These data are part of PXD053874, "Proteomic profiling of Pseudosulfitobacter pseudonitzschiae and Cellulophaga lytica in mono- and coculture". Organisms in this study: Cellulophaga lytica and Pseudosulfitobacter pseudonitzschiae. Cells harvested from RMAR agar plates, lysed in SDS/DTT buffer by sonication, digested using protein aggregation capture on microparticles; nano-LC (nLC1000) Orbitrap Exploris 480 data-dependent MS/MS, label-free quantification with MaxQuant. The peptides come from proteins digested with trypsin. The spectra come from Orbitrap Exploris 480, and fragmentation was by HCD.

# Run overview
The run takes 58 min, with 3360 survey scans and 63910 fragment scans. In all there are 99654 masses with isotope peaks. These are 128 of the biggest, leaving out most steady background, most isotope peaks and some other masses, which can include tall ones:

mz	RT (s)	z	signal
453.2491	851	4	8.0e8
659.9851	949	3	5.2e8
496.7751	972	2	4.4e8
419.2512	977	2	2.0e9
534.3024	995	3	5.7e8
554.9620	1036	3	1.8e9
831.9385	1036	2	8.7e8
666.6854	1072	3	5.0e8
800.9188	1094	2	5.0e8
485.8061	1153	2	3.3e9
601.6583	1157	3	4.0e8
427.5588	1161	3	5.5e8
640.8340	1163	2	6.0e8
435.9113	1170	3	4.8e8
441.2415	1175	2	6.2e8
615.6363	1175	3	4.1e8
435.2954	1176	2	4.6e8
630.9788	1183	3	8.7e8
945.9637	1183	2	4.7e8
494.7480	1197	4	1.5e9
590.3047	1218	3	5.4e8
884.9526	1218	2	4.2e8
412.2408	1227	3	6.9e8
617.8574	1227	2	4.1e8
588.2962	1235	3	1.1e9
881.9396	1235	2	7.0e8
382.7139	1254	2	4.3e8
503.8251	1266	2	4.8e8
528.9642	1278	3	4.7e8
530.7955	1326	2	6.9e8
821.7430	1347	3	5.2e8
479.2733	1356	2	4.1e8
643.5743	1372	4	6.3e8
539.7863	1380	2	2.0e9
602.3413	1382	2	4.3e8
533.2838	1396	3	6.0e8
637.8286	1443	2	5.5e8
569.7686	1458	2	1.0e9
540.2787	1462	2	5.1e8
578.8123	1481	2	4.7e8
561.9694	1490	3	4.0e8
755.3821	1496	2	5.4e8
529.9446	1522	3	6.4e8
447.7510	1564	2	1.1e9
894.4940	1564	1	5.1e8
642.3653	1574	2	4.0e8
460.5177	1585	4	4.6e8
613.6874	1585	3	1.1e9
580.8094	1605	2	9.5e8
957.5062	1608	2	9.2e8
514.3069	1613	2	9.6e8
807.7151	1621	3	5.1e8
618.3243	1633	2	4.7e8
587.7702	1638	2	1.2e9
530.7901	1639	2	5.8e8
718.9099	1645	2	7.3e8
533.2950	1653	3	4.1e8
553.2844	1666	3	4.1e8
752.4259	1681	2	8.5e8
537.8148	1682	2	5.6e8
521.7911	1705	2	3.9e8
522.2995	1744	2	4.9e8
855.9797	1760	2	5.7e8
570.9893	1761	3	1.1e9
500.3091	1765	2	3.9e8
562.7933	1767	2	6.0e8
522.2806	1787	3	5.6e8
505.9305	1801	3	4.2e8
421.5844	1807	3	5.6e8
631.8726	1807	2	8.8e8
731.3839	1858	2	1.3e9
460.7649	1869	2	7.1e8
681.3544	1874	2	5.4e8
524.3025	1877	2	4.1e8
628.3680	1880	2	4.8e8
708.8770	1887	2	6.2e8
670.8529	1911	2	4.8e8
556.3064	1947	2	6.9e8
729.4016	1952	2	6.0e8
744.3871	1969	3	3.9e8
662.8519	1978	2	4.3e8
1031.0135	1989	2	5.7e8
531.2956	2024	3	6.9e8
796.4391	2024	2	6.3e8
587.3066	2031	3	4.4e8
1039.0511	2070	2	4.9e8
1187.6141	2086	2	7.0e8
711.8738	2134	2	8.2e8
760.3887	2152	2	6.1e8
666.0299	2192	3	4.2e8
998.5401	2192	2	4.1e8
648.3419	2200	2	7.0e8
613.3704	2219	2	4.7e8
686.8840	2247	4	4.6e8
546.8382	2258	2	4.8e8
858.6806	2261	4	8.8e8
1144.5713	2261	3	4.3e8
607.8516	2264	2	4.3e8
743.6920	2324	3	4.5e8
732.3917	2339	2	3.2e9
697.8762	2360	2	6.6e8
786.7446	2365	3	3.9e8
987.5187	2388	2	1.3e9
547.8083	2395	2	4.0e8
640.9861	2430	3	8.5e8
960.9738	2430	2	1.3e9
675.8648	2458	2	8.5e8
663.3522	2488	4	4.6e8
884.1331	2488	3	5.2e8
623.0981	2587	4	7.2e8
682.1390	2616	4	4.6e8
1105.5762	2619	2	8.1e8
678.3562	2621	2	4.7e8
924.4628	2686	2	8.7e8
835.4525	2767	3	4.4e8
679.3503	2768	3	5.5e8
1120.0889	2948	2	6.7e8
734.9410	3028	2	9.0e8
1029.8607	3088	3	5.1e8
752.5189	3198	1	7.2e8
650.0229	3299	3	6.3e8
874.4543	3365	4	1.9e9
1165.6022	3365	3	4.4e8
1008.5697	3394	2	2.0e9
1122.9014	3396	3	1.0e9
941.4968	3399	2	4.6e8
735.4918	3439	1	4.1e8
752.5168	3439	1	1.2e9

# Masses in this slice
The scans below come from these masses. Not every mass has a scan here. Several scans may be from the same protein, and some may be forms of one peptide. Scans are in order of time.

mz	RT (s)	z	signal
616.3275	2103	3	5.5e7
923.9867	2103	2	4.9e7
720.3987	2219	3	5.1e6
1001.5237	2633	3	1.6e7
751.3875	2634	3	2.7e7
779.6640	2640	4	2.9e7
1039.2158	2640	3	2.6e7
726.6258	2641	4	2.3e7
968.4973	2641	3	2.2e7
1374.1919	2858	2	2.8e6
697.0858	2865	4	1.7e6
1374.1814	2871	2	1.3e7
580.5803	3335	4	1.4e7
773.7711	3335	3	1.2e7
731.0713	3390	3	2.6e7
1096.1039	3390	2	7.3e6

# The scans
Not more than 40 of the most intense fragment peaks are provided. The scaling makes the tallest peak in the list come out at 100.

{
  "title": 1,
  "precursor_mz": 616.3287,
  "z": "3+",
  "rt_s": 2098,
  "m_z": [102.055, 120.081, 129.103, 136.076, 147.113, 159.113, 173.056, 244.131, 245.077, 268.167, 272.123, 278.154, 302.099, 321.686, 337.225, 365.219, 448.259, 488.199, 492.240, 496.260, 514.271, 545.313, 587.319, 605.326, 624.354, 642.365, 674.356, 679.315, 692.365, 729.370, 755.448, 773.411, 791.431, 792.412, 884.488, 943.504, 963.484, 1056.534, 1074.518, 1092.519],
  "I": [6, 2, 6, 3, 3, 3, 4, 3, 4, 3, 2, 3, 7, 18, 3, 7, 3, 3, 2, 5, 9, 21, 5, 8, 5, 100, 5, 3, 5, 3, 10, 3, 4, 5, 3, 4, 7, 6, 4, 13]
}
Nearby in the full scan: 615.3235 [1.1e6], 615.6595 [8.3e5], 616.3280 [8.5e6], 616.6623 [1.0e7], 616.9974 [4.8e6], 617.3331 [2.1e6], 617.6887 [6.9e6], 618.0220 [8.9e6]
Candidates, best first: {"DKFTISVGDELPPGIMK": 0.99}
Source protein: DNA-directed RNA polymerase subunit beta (rpoB, F0RA30)
Peaks accounted for: 642.365 y6; 545.313 y5; 321.686 y6++; 1092.519 b10; 755.448 y7; 605.326 b5; 365.219 LPPG internal; 963.484 b9; 302.099 GDE internal; 1056.534 y10; 129.103 y1-H2O; 102.055 immonium E; 674.356 b6-H2O; 496.260 PPGIM internal; 587.319 b5-H2O; 692.365 b6; 173.056 GD internal; 245.077 DE internal; 791.431 b7; 1074.518 b10-H2O; 278.154 y2; 244.131 b2; 773.411 b7-H2O; 268.167 PGI internal; 884.488 y8; 147.113 y1; 448.259 y4; 120.081 immonium F; 492.240 b4; 272.123 VGD internal

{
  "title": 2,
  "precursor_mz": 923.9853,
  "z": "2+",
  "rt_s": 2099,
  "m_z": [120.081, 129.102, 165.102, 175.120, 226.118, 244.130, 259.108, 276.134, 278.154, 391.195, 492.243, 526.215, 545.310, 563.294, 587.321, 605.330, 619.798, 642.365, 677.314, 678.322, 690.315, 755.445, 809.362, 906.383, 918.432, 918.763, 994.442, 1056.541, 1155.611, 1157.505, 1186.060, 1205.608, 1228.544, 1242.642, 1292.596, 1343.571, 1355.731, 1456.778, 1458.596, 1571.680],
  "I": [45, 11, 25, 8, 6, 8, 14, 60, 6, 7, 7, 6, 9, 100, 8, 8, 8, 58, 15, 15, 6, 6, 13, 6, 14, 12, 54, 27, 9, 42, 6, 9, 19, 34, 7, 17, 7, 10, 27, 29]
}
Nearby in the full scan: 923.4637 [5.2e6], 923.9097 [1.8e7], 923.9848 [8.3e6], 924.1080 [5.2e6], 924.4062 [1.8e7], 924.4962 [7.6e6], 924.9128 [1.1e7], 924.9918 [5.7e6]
The same neutral mass as scan 1, at another charge and at about the same time. The peaks in common include that scan's b2, b4, b5, y2, y5, y6, y7 and y10.
Candidates, best first: {"DKFTISVGDELPPGIMK": 0.99}
Source protein: DNA-directed RNA polymerase subunit beta (rpoB, F0RA30)
Peaks accounted for: 642.365 y6; 120.081 immonium F; 1242.642 y12; 1056.541 y10; 129.102 y1-H2O; 1456.778 y14; 1205.608 b11; 545.310 y5; 1155.611 y11; 605.330 b5; 244.130 b2; 587.321 b5-H2O; 391.195 b3; 1355.731 y13; 492.243 b4; 226.118 b2-H2O; 278.154 y2; 755.445 y7

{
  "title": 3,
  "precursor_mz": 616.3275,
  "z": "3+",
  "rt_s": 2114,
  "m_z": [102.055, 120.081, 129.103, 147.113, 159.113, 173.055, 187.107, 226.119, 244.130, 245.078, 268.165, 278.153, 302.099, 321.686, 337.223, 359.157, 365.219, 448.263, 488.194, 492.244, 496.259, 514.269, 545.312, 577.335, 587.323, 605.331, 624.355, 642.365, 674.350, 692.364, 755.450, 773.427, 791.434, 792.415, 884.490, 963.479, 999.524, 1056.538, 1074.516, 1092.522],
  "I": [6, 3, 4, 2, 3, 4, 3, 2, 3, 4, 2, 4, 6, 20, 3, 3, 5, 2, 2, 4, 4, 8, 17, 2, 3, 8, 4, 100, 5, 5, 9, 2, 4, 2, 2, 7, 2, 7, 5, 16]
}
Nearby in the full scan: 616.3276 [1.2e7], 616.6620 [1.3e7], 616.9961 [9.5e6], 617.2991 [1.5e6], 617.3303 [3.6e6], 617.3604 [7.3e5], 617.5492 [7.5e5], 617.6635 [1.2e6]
The same precursor as scan 1 and at about the same time. Recurring here: scan 1's y2, y4, y5, y6, y6++, y7, y8 and y10.
Candidates, best first: {"DKFTISVGDELPPGIMK": 0.99}
Source protein: DNA-directed RNA polymerase subunit beta (rpoB, F0RA30)
Peaks accounted for: 642.365 y6; 321.686 y6++; 545.312 y5; 1092.522 b10; 755.450 y7; 605.331 b5; 1056.538 y10; 963.479 b9; 102.055 immonium E; 302.099 GDE internal; 674.350 b6-H2O; 365.219 LPPG internal; 1074.516 b10-H2O; 692.364 b6; 129.103 y1-H2O; 496.259 PPGIM internal; 173.055 GD internal; 492.244 b4; 245.078 DE internal; 791.434 b7; 278.153 y2; 587.323 b5-H2O; 159.113 SV-CO internal; 187.107 SV internal; 120.081 immonium F; 359.157 SVGD internal; 244.130 b2; 884.490 y8; 147.113 y1; 773.427 b7-H2O; 448.263 y4; 999.524 y9; 268.165 PGI internal; 577.335 a5; 226.119 b2-H2O

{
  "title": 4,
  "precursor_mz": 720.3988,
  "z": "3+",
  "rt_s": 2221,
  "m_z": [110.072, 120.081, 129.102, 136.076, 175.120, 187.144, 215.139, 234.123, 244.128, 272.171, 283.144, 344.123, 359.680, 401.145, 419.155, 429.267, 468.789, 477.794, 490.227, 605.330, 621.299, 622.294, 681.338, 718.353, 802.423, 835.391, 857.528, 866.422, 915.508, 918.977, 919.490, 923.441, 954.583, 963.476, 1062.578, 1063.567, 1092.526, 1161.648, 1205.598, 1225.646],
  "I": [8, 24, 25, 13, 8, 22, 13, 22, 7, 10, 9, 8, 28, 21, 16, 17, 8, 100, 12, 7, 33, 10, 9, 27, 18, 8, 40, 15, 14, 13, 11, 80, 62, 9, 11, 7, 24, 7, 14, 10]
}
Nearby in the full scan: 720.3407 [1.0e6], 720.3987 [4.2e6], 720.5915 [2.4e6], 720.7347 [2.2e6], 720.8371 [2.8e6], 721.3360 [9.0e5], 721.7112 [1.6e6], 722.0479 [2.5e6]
Against scan 1, this peptide measures about 312.21 Da heavier. The peaks in common include scan 1's b2, b5, b9 and b10. Moved by the same mass, divided by the ion's charge: scan 1's y5 to 857.528 (y8 here), y6 to 954.583 (y9 here), y6++ to 477.794 (y9++ here).
Candidates, best first: {"DKFTISVGDELPPGIMKLAK": 0.90}
Source protein: DNA-directed RNA polymerase subunit beta (rpoB, F0RA30)
Peaks accounted for: 477.794 y9++; 954.583 y9; 857.528 y8; 129.102 y1-H2O; 120.081 immonium F; 1092.526 b10; 429.267 y8++; 1205.598 b11; 963.476 b9; 605.330 b5; 244.128 b2

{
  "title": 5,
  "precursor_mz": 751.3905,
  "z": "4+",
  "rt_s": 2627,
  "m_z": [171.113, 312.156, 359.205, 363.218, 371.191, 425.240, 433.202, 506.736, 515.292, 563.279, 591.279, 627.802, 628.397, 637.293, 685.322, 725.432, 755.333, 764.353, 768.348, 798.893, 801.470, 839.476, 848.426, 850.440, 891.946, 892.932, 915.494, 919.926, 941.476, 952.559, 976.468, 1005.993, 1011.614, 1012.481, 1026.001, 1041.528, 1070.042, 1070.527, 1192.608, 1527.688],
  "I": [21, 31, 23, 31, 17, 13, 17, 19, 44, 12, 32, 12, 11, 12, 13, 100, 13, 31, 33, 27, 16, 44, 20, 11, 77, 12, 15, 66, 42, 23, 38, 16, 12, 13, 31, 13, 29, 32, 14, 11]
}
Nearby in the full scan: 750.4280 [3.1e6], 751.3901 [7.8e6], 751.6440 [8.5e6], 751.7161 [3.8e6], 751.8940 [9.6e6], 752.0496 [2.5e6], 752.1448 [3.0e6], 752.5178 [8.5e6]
Candidates, best first: {"VRHEDMPFLEDGTPVDIVLNPLGVPSR": 0.99}
Source protein: DNA-directed RNA polymerase subunit beta (rpoB, F0RA30)
Peaks accounted for: 725.432 y7; 919.926 b16++; 839.476 y8; 515.292 y5; 976.468 b17++; 768.348 b6; 312.156 PVD internal; 764.353 b13++; 363.218 y7++; 1026.001 b18++; 359.205 y3; 952.559 y9; 171.113 LG internal; 506.736 b8++; 433.202 b7++; 685.322 b11++; 1012.481 b8; 425.240 PVDI internal; 755.333 b13-H2O++; 627.802 b10++; 637.293 b5; 563.279 b9++; 1527.688 b13

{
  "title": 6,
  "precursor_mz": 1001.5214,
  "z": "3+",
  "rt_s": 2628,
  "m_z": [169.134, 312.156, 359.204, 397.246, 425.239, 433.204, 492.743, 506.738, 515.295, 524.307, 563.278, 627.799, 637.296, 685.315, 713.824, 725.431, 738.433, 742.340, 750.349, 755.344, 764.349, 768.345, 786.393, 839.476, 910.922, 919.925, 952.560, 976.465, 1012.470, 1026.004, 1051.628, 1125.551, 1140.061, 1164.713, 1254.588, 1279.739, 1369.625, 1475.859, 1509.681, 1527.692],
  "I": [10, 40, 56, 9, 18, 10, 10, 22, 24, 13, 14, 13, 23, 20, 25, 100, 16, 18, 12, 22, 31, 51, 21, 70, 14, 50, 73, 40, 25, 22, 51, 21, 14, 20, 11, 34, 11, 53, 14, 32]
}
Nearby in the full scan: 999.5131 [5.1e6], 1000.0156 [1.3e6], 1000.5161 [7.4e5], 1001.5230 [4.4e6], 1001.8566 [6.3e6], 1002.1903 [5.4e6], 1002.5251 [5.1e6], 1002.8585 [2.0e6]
The same neutral mass as scan 5, at another charge and at about the same time. Shared peaks include that scan's b16++, b17++, b18++, y3, y5, y7, y8 and y9.
Candidates, best first: {"VRHEDMPFLEDGTPVDIVLNPLGVPSR": 0.99}
Source protein: DNA-directed RNA polymerase subunit beta (rpoB, F0RA30)
Peaks accounted for: 725.431 y7; 952.560 y9; 839.476 y8; 359.204 y3; 1475.859 y14; 768.345 b6; 1051.628 y10; 919.925 b16++; 976.465 b17++; 312.156 PVD internal; 1279.739 y12; 1527.692 b13; 764.349 b13++; 1012.470 b8; 713.824 b12++; 515.295 y5; 755.344 b13-H2O++; 506.738 b8++; 1026.004 b18++; 1125.551 b9; 685.315 b11++; 1164.713 y11; 425.239 PVDI internal; 738.433 y14++; 910.922 b16-H2O++; 563.278 b9++; 1509.681 b13-H2O; 627.799 b10++; 524.307 PVDIV internal; 1369.625 b11; 1254.588 b10; 433.204 b7++

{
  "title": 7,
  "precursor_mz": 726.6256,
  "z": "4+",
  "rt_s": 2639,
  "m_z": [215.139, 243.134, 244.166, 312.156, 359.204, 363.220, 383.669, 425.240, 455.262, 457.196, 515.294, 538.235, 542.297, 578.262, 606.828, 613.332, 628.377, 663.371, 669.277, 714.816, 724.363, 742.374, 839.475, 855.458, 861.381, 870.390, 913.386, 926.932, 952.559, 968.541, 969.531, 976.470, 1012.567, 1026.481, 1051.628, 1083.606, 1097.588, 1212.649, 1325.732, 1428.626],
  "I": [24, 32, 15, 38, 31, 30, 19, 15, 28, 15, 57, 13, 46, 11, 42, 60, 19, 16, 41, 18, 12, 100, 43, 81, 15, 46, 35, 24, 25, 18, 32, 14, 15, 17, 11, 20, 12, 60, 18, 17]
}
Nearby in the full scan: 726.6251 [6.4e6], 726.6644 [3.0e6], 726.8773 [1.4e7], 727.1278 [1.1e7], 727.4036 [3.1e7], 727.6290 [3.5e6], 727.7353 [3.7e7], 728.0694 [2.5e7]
Compared with scan 5, this peptide measures about 99.06 Da lighter. The peaks in common include that scan's y3, y5, y7++, y8 and y9. Shifted by that mass, divided by the ion's charge: scan 5's b5 to 538.235 (b4 here), b6 to 669.277 (b5 here), b7++ to 383.669 (b6++ here), b10++ to 578.262 (b9++ here), b13 to 1428.626 (b12 here).
Candidates, best first: {"RHEDMPFLEDGTPVDIVLNPLGVPSR": 0.99}
Source protein: DNA-directed RNA polymerase subunit beta (rpoB, F0RA30)
Peaks accounted for: 515.294 y5; 870.390 b15++; 839.475 y8; 669.277 b5; 312.156 PVD internal; 243.134 LE internal; 359.204 y3; 363.220 y7++; 952.559 y9; 215.139 LE-CO internal; 926.932 b16++; 383.669 b6++; 628.377 y6; 714.816 b12++; 1026.481 b8; 1428.626 b12; 861.381 b15-H2O++; 425.240 PVDI internal; 976.470 b17++; 538.235 b4; 1051.628 y10; 578.262 b9++

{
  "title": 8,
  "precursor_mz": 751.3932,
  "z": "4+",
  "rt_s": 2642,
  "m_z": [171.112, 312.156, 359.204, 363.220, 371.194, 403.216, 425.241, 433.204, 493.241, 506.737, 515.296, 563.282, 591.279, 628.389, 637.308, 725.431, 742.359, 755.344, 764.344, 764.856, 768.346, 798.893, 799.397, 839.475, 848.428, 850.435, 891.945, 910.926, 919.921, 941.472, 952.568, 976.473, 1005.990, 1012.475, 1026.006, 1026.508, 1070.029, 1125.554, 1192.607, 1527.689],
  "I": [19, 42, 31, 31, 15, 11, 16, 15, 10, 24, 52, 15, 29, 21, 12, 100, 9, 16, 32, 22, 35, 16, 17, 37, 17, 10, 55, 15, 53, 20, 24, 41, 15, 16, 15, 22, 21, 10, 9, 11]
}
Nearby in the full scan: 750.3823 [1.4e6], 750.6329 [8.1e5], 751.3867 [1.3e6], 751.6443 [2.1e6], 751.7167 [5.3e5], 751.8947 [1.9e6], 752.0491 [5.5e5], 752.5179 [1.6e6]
Same neutral mass as scan 6, in a different charge state and at about the same time. Shared peaks include that scan's b16++, b17++, b18++, y3, y5, y7, y8 and y9.
Candidates, best first: {"VRHEDMPFLEDGTPVDIVLNPLGVPSR": 0.99}
Source protein: DNA-directed RNA polymerase subunit beta (rpoB, F0RA30)
Peaks accounted for: 725.431 y7; 919.921 b16++; 515.296 y5; 312.156 PVD internal; 976.473 b17++; 839.475 y8; 768.346 b6; 764.344 b13++; 363.220 y7++; 359.204 y3; 506.737 b8++; 952.568 y9; 1026.508 b18++ M+1; 628.389 y6; 171.112 LG internal; 425.241 PVDI internal; 1012.475 b8; 755.344 b13-H2O++; 910.926 b16-H2O++; 1026.006 b18++; 433.204 b7++; 563.282 b9++; 637.308 b5; 1527.689 b13; 1125.554 b9

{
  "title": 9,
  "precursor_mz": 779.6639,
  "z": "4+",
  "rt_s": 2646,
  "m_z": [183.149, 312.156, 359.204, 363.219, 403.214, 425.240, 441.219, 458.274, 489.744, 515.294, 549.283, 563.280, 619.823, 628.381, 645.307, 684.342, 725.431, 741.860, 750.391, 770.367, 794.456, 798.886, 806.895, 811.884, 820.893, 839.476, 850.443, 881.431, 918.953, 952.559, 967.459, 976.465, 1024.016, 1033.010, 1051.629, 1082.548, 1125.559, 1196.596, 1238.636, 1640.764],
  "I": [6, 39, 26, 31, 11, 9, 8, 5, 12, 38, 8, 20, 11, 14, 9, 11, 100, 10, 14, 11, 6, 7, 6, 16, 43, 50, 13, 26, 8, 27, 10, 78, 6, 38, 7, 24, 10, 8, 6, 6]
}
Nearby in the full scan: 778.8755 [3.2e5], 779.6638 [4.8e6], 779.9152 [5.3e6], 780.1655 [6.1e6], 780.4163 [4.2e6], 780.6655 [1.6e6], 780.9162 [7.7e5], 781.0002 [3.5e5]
Compared with scan 8, this peptide measures about 113.08 Da heavier. Shared peaks include scan 8's y3, y5, y6, y7, y7++, y8 and y9. Moved by the same mass, divided by the ion's charge: that scan's b5 to 750.391 (b6 here), b6 to 881.431 (b7 here), b7++ to 489.744 (b8++ here), b8 to 1125.559 (b9 here), b8++ to 563.280 (b9++ here).
Candidates, best first: {"IVRHEDMPFLEDGTPVDIVLNPLGVPSR": 0.99}
Source protein: DNA-directed RNA polymerase subunit beta (rpoB, F0RA30)
Peaks accounted for: 725.431 y7; 976.465 b17++; 839.476 y8; 820.893 b14++; 312.156 PVD internal; 515.294 y5; 1033.010 b18++; 363.219 y7++; 952.559 y9; 359.204 y3; 881.431 b7; 1082.548 b19++; 563.280 b9++; 811.884 b14-H2O++; 750.391 b6; 628.381 y6; 489.744 b8++; 770.367 b13++; 684.342 b11++; 619.823 b10++; 1125.559 b9; 967.459 b17-H2O++; 741.860 b12++; 425.240 PVDI internal; 441.219 b7++; 918.953 b16++; 1051.629 y10; 1640.764 b14; 1238.636 b10; 458.274 y4

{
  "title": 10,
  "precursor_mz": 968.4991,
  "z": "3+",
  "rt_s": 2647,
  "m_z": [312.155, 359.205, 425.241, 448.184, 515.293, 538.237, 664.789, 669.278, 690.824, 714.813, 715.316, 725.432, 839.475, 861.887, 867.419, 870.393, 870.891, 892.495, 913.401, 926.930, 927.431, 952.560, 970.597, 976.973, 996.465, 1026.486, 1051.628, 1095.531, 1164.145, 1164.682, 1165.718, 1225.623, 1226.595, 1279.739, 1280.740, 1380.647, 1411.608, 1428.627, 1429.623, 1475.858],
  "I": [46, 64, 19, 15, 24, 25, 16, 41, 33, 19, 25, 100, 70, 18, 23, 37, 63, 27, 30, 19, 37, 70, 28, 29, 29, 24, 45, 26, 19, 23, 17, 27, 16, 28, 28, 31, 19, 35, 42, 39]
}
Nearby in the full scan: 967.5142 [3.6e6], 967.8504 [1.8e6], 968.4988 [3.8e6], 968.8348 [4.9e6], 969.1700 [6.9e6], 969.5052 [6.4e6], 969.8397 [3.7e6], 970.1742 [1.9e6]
The same neutral mass as scan 7, at another charge and at about the same time. Shared peaks include that scan's b12++, b15++, b16++, y3, y5, y8, y9 and y10.
Candidates, best first: {"RHEDMPFLEDGTPVDIVLNPLGVPSR": 0.99}
Source protein: DNA-directed RNA polymerase subunit beta (rpoB, F0RA30)
Peaks accounted for: 725.432 y7; 952.560 y9; 839.475 y8; 359.205 y3; 870.891 b15++ M+1; 312.155 PVD internal; 1051.628 y10; 1429.623 b12 M+1; 669.278 b5; 1475.858 y14; 870.393 b15++; 927.431 b16++ M+1; 1428.627 b12; 913.401 b7; 1280.740 y12 M+1; 1279.739 y12; 715.316 b12++ M+1; 538.237 b4; 515.293 y5; 1026.486 b8; 425.241 PVDI internal; 1411.608 b12-NH3; 926.930 b16++; 714.813 b12++

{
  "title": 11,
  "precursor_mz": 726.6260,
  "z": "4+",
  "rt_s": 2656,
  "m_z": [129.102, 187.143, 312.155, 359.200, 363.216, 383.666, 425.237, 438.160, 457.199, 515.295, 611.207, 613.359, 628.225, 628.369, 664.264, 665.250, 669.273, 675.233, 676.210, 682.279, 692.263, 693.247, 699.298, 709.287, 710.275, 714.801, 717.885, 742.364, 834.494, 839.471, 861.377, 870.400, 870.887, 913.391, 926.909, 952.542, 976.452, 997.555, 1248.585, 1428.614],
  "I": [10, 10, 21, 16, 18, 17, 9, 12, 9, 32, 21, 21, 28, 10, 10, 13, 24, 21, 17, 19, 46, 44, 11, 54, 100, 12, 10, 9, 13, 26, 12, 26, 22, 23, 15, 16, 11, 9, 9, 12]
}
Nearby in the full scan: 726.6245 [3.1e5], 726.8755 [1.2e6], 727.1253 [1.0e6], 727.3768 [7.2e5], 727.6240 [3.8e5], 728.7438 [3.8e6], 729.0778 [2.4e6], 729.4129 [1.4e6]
Same neutral mass as scan 10, in a different charge state and at about the same time. The peaks in common include scan 10's b12, b12++, b15++, b16++, y3, y5, y8 and y9.
Candidates, best first: {"RHEDMPFLEDGTPVDIVLNPLGVPSR": 0.90}
Source protein: DNA-directed RNA polymerase subunit beta (rpoB, F0RA30)
Peaks accounted for: 515.295 y5; 839.471 y8; 870.400 b15++; 669.273 b5; 913.391 b7; 312.155 PVD internal; 363.216 y7++; 383.666 b6++; 359.200 y3; 952.542 y9; 926.909 b16++; 714.801 b12++; 861.377 b15-H2O++; 1428.614 b12; 976.452 b17++; 628.369 y6; 425.237 PVDI internal; 457.199 b7++

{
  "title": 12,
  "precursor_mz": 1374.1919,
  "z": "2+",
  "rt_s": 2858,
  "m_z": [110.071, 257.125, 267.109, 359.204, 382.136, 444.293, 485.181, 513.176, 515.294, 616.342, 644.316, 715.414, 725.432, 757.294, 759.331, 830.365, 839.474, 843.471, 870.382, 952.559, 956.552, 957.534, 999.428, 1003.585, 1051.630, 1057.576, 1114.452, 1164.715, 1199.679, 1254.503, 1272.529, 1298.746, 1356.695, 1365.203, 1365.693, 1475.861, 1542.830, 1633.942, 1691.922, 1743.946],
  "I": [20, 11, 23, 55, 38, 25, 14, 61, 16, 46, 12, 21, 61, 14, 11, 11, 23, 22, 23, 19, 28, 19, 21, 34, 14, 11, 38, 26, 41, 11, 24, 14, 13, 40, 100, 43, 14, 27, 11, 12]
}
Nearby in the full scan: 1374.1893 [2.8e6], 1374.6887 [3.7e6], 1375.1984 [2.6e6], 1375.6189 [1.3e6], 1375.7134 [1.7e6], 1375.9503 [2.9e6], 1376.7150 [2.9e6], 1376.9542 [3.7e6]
Relative to scan 7, this peptide measures about 156.10 Da lighter. The peaks in common include scan 7's y3, y5, y8, y9 and y10. Shifted by that mass: scan 7's b4 to 382.136 (b3 here), b5 to 513.176 (b4 here), b8 to 870.382 (b7 here), b12 to 1272.529 (b11 here).
Candidates, best first: {"HEDMPFLEDGTPVDIVLNPLGVPSR": 0.99}
Source protein: DNA-directed RNA polymerase subunit beta (rpoB, F0RA30)
Peaks accounted for: 513.176 b4; 725.432 y7; 359.204 y3; 1475.861 y14; 382.136 b3; 1114.452 b9; 1633.942 y16; 1164.715 y11; 1272.529 b11; 839.474 y8; 267.109 b2; 870.382 b7; 999.428 b8; 110.071 immonium H; 952.559 y9; 515.294 y5; 757.294 b6; 485.181 a4; 1051.630 y10; 1254.503 b11-H2O
Likely interfering peptide: QQLSGFDASASLDEVGSVLQVGDGIVR, charge 2, m/z 1374.20; its peaks: 257.125 b2; 444.293 y4; 616.342 y6; 715.414 y7; 843.471 y8; 956.552 y9; 1199.679 y12; 1298.746 y13

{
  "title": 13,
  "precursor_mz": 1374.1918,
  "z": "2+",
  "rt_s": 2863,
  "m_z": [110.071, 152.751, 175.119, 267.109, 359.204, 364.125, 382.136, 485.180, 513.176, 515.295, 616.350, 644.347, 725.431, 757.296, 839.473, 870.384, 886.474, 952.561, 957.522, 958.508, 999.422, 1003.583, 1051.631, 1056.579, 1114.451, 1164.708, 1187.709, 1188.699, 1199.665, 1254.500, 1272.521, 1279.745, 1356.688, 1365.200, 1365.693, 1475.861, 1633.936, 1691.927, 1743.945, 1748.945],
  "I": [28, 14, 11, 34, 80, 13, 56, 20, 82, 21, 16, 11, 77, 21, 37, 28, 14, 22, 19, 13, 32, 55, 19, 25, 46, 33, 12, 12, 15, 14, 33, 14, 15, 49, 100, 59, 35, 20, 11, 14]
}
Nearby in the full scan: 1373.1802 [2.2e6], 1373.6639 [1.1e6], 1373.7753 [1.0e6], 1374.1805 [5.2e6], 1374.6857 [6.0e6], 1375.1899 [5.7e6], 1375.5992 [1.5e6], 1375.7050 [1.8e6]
The same precursor as scan 12 and at about the same time. The peaks in common include that scan's y5, y7, y8, y9, y10, y11, y14 and y16.
Candidates, best first: {"HEDMPFLEDGTPVDIVLNPLGVPSR": 0.99}
Source protein: DNA-directed RNA polymerase subunit beta (rpoB, F0RA30)
Peaks accounted for: 1365.693 parent-NH3++; 513.176 b4; 359.204 y3; 725.431 y7; 1475.861 y14; 382.136 b3; 1365.200 parent-H2O++; 1114.451 b9; 839.473 y8; 1633.936 y16; 267.109 b2; 1272.521 b11; 1164.708 y11; 999.422 b8; 870.384 b7; 110.071 immonium H; 952.561 y9; 515.295 y5; 757.296 b6; 485.180 a4; 1051.631 y10; 1254.500 b11-H2O; 1748.945 y17; 1279.745 y12; 364.125 b3-H2O; 175.119 y1
Likely interfering peptide: MLGKVDELAVTTDSVAIPFVLGETIK, charge 2, m/z 1373.76; its peaks: 644.347 b6; 886.474 b8; 1003.583 y9; 1056.579 b10; 1187.709 y11

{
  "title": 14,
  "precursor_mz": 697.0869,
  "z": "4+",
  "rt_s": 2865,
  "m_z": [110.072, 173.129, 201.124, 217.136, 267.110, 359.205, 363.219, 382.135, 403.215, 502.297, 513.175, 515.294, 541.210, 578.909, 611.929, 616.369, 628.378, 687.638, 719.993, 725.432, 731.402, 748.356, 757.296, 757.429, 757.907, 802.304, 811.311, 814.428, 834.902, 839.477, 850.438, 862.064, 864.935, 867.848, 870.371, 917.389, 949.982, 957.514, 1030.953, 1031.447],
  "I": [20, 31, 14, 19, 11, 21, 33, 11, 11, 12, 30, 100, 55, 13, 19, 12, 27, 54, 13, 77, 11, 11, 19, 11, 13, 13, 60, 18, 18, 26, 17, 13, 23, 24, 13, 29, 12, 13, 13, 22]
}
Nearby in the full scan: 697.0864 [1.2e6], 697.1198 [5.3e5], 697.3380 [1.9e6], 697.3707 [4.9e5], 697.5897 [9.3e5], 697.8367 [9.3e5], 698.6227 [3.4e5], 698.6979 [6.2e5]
Against scan 12, this peptide measures about 37.95 Da heavier. Recurring here: scan 12's b3, b4, b6, b7, y3, y5, y7 and y8.
Candidates, best first: {"HEDMPFLEDGTPVDIVLNPLGVPSR with a calcium ion in place of two protons (+37.947 Da) (unlocalised)": 0.90}
Source protein: DNA-directed RNA polymerase subunit beta (rpoB, F0RA30)
Peaks accounted for: 515.294 y5; 725.432 y7; 811.311 b14++; 363.219 y7++; 513.175 b4; 917.389 b16++; 628.378 y6; 839.477 y8; 867.848 b15++; 1031.447 b18++ M+1; 359.205 y3; 110.072 immonium H; 757.296 b6; 1030.953 b18++; 802.304 b14-H2O++; 870.371 b7; 267.110 b2; 382.135 b3

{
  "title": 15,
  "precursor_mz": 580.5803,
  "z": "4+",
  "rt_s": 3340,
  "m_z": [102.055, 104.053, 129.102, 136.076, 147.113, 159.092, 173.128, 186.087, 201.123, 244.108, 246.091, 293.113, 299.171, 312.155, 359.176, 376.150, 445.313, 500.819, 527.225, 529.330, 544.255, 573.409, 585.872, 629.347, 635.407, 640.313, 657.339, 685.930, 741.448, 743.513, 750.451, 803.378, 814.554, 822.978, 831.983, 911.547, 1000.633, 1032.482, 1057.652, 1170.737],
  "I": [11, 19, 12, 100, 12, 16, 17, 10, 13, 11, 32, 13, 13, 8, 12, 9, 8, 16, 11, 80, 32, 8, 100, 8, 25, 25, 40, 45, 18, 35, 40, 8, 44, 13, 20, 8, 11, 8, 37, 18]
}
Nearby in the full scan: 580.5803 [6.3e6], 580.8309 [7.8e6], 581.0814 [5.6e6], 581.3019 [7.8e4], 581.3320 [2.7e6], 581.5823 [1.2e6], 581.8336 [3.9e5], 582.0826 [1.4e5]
Candidates, best first: {"MNIGQIYETVLGWAGLKLGKK": 0.99}
Source protein: DNA-directed RNA polymerase subunit beta (rpoB, F0RA30)
Peaks accounted for: 136.076 immonium Y; 585.872 y11++; 529.330 y10++; 685.930 y13++; 814.554 y8; 750.451 y14++; 657.339 b6; 1057.652 y10; 743.513 y7; 544.255 b5; 246.091 b2; 640.313 b6-NH3; 635.407 y12++; 831.983 y15++; 104.053 immonium M; 741.448 y14-H2O++; 1170.737 y11; 173.128 TV-CO internal; 159.092 immonium W; 500.819 y9++; 822.978 y15-H2O++; 201.123 TV internal; 293.113 YE internal; 299.171 IGQ internal; 359.176 b3; 147.113 y1; 129.102 y1-H2O; 102.055 immonium E; 527.225 b5-NH3; 244.108 GW internal; 1000.633 y9; 186.087 GQ internal; 445.313 y4; 573.409 y5; 1032.482 b9-H2O; 629.347 a6; 803.378 b7-NH3

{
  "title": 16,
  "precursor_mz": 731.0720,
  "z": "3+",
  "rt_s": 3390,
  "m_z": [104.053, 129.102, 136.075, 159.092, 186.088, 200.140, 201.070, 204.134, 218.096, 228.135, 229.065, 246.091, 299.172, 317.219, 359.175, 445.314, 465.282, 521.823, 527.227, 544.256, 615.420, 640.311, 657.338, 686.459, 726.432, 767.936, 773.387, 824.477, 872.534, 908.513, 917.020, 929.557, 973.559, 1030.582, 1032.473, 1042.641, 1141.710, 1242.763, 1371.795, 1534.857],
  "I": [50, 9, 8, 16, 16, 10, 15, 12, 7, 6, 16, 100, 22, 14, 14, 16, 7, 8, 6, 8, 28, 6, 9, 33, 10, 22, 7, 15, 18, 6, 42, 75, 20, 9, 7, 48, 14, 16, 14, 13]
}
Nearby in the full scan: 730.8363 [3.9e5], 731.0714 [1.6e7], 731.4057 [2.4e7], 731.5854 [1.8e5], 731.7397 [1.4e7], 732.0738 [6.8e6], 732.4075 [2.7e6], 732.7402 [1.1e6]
Relative to scan 15, the neutral mass is about 128.10 Da lighter. Shared peaks include that scan's b2, b3, b5 and b6. Moved by the same mass: scan 15's y4 to 317.219 (y3 here), y5 to 445.314 (y4 here), y7 to 615.420 (y6 here), y8 to 686.459 (y7 here), y9 to 872.534 (y8 here).
Candidates, best first: {"MNIGQIYETVLGWAGLKLGK": 0.99}
Source protein: DNA-directed RNA polymerase subunit beta (rpoB, F0RA30)
Peaks accounted for: 246.091 b2; 929.557 y9; 104.053 immonium M; 1042.641 y10; 917.020 y17++; 686.459 y7; 615.420 y6; 767.936 y14++; 299.172 IGQ internal; 973.559 y18++; 872.534 y8; 159.092 immonium W; 229.065 b2-NH3; 445.314 y4; 1242.763 y12; 186.088 GQ internal; 824.477 y15++; 359.175 b3; 1141.710 y11; 1371.795 y13; 317.219 y3; 1534.857 y14; 204.134 y2; 200.140 NI-CO internal; 129.102 y1-H2O; 657.338 b6; 1030.582 y19++; 136.075 immonium Y; 544.256 b5; 521.823 y10++; 465.282 y9++; 218.096 a2; 228.135 NI internal; 908.513 y17-NH3++; 640.311 b6-NH3; 527.227 b5-NH3

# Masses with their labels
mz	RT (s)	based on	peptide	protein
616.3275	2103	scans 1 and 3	DKFTISVGDELPPGIMK	rpoB
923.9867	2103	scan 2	DKFTISVGDELPPGIMK	rpoB
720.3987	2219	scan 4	DKFTISVGDELPPGIMKLAK	rpoB
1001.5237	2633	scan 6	VRHEDMPFLEDGTPVDIVLNPLGVPSR	rpoB
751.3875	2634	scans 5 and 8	VRHEDMPFLEDGTPVDIVLNPLGVPSR	rpoB
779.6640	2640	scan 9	IVRHEDMPFLEDGTPVDIVLNPLGVPSR	rpoB
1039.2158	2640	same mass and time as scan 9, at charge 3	IVRHEDMPFLEDGTPVDIVLNPLGVPSR	rpoB
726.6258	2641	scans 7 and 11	RHEDMPFLEDGTPVDIVLNPLGVPSR	rpoB
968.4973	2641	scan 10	RHEDMPFLEDGTPVDIVLNPLGVPSR	rpoB
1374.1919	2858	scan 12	HEDMPFLEDGTPVDIVLNPLGVPSR	rpoB
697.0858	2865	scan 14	HEDMPFLEDGTPVDIVLNPLGVPSR and a calcium ion in place of two protons (+37.947 Da), position not fixed by the fragments	rpoB
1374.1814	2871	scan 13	HEDMPFLEDGTPVDIVLNPLGVPSR	rpoB
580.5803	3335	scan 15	MNIGQIYETVLGWAGLKLGKK	rpoB
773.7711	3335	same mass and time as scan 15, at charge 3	MNIGQIYETVLGWAGLKLGKK	rpoB
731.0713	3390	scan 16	MNIGQIYETVLGWAGLKLGK	rpoB
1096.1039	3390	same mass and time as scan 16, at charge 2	MNIGQIYETVLGWAGLKLGK	rpoB

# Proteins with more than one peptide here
- Scans 1, 2, 3, 4, 5, 6, 7, 8, 9, 10, 11, 12, 13, 14, 15 and 16: 8 peptides of DNA-directed RNA polymerase subunit beta (rpoB, F0RA30). These scans cover residues 1014-1033 and 1061-1109 of its 1269 residues.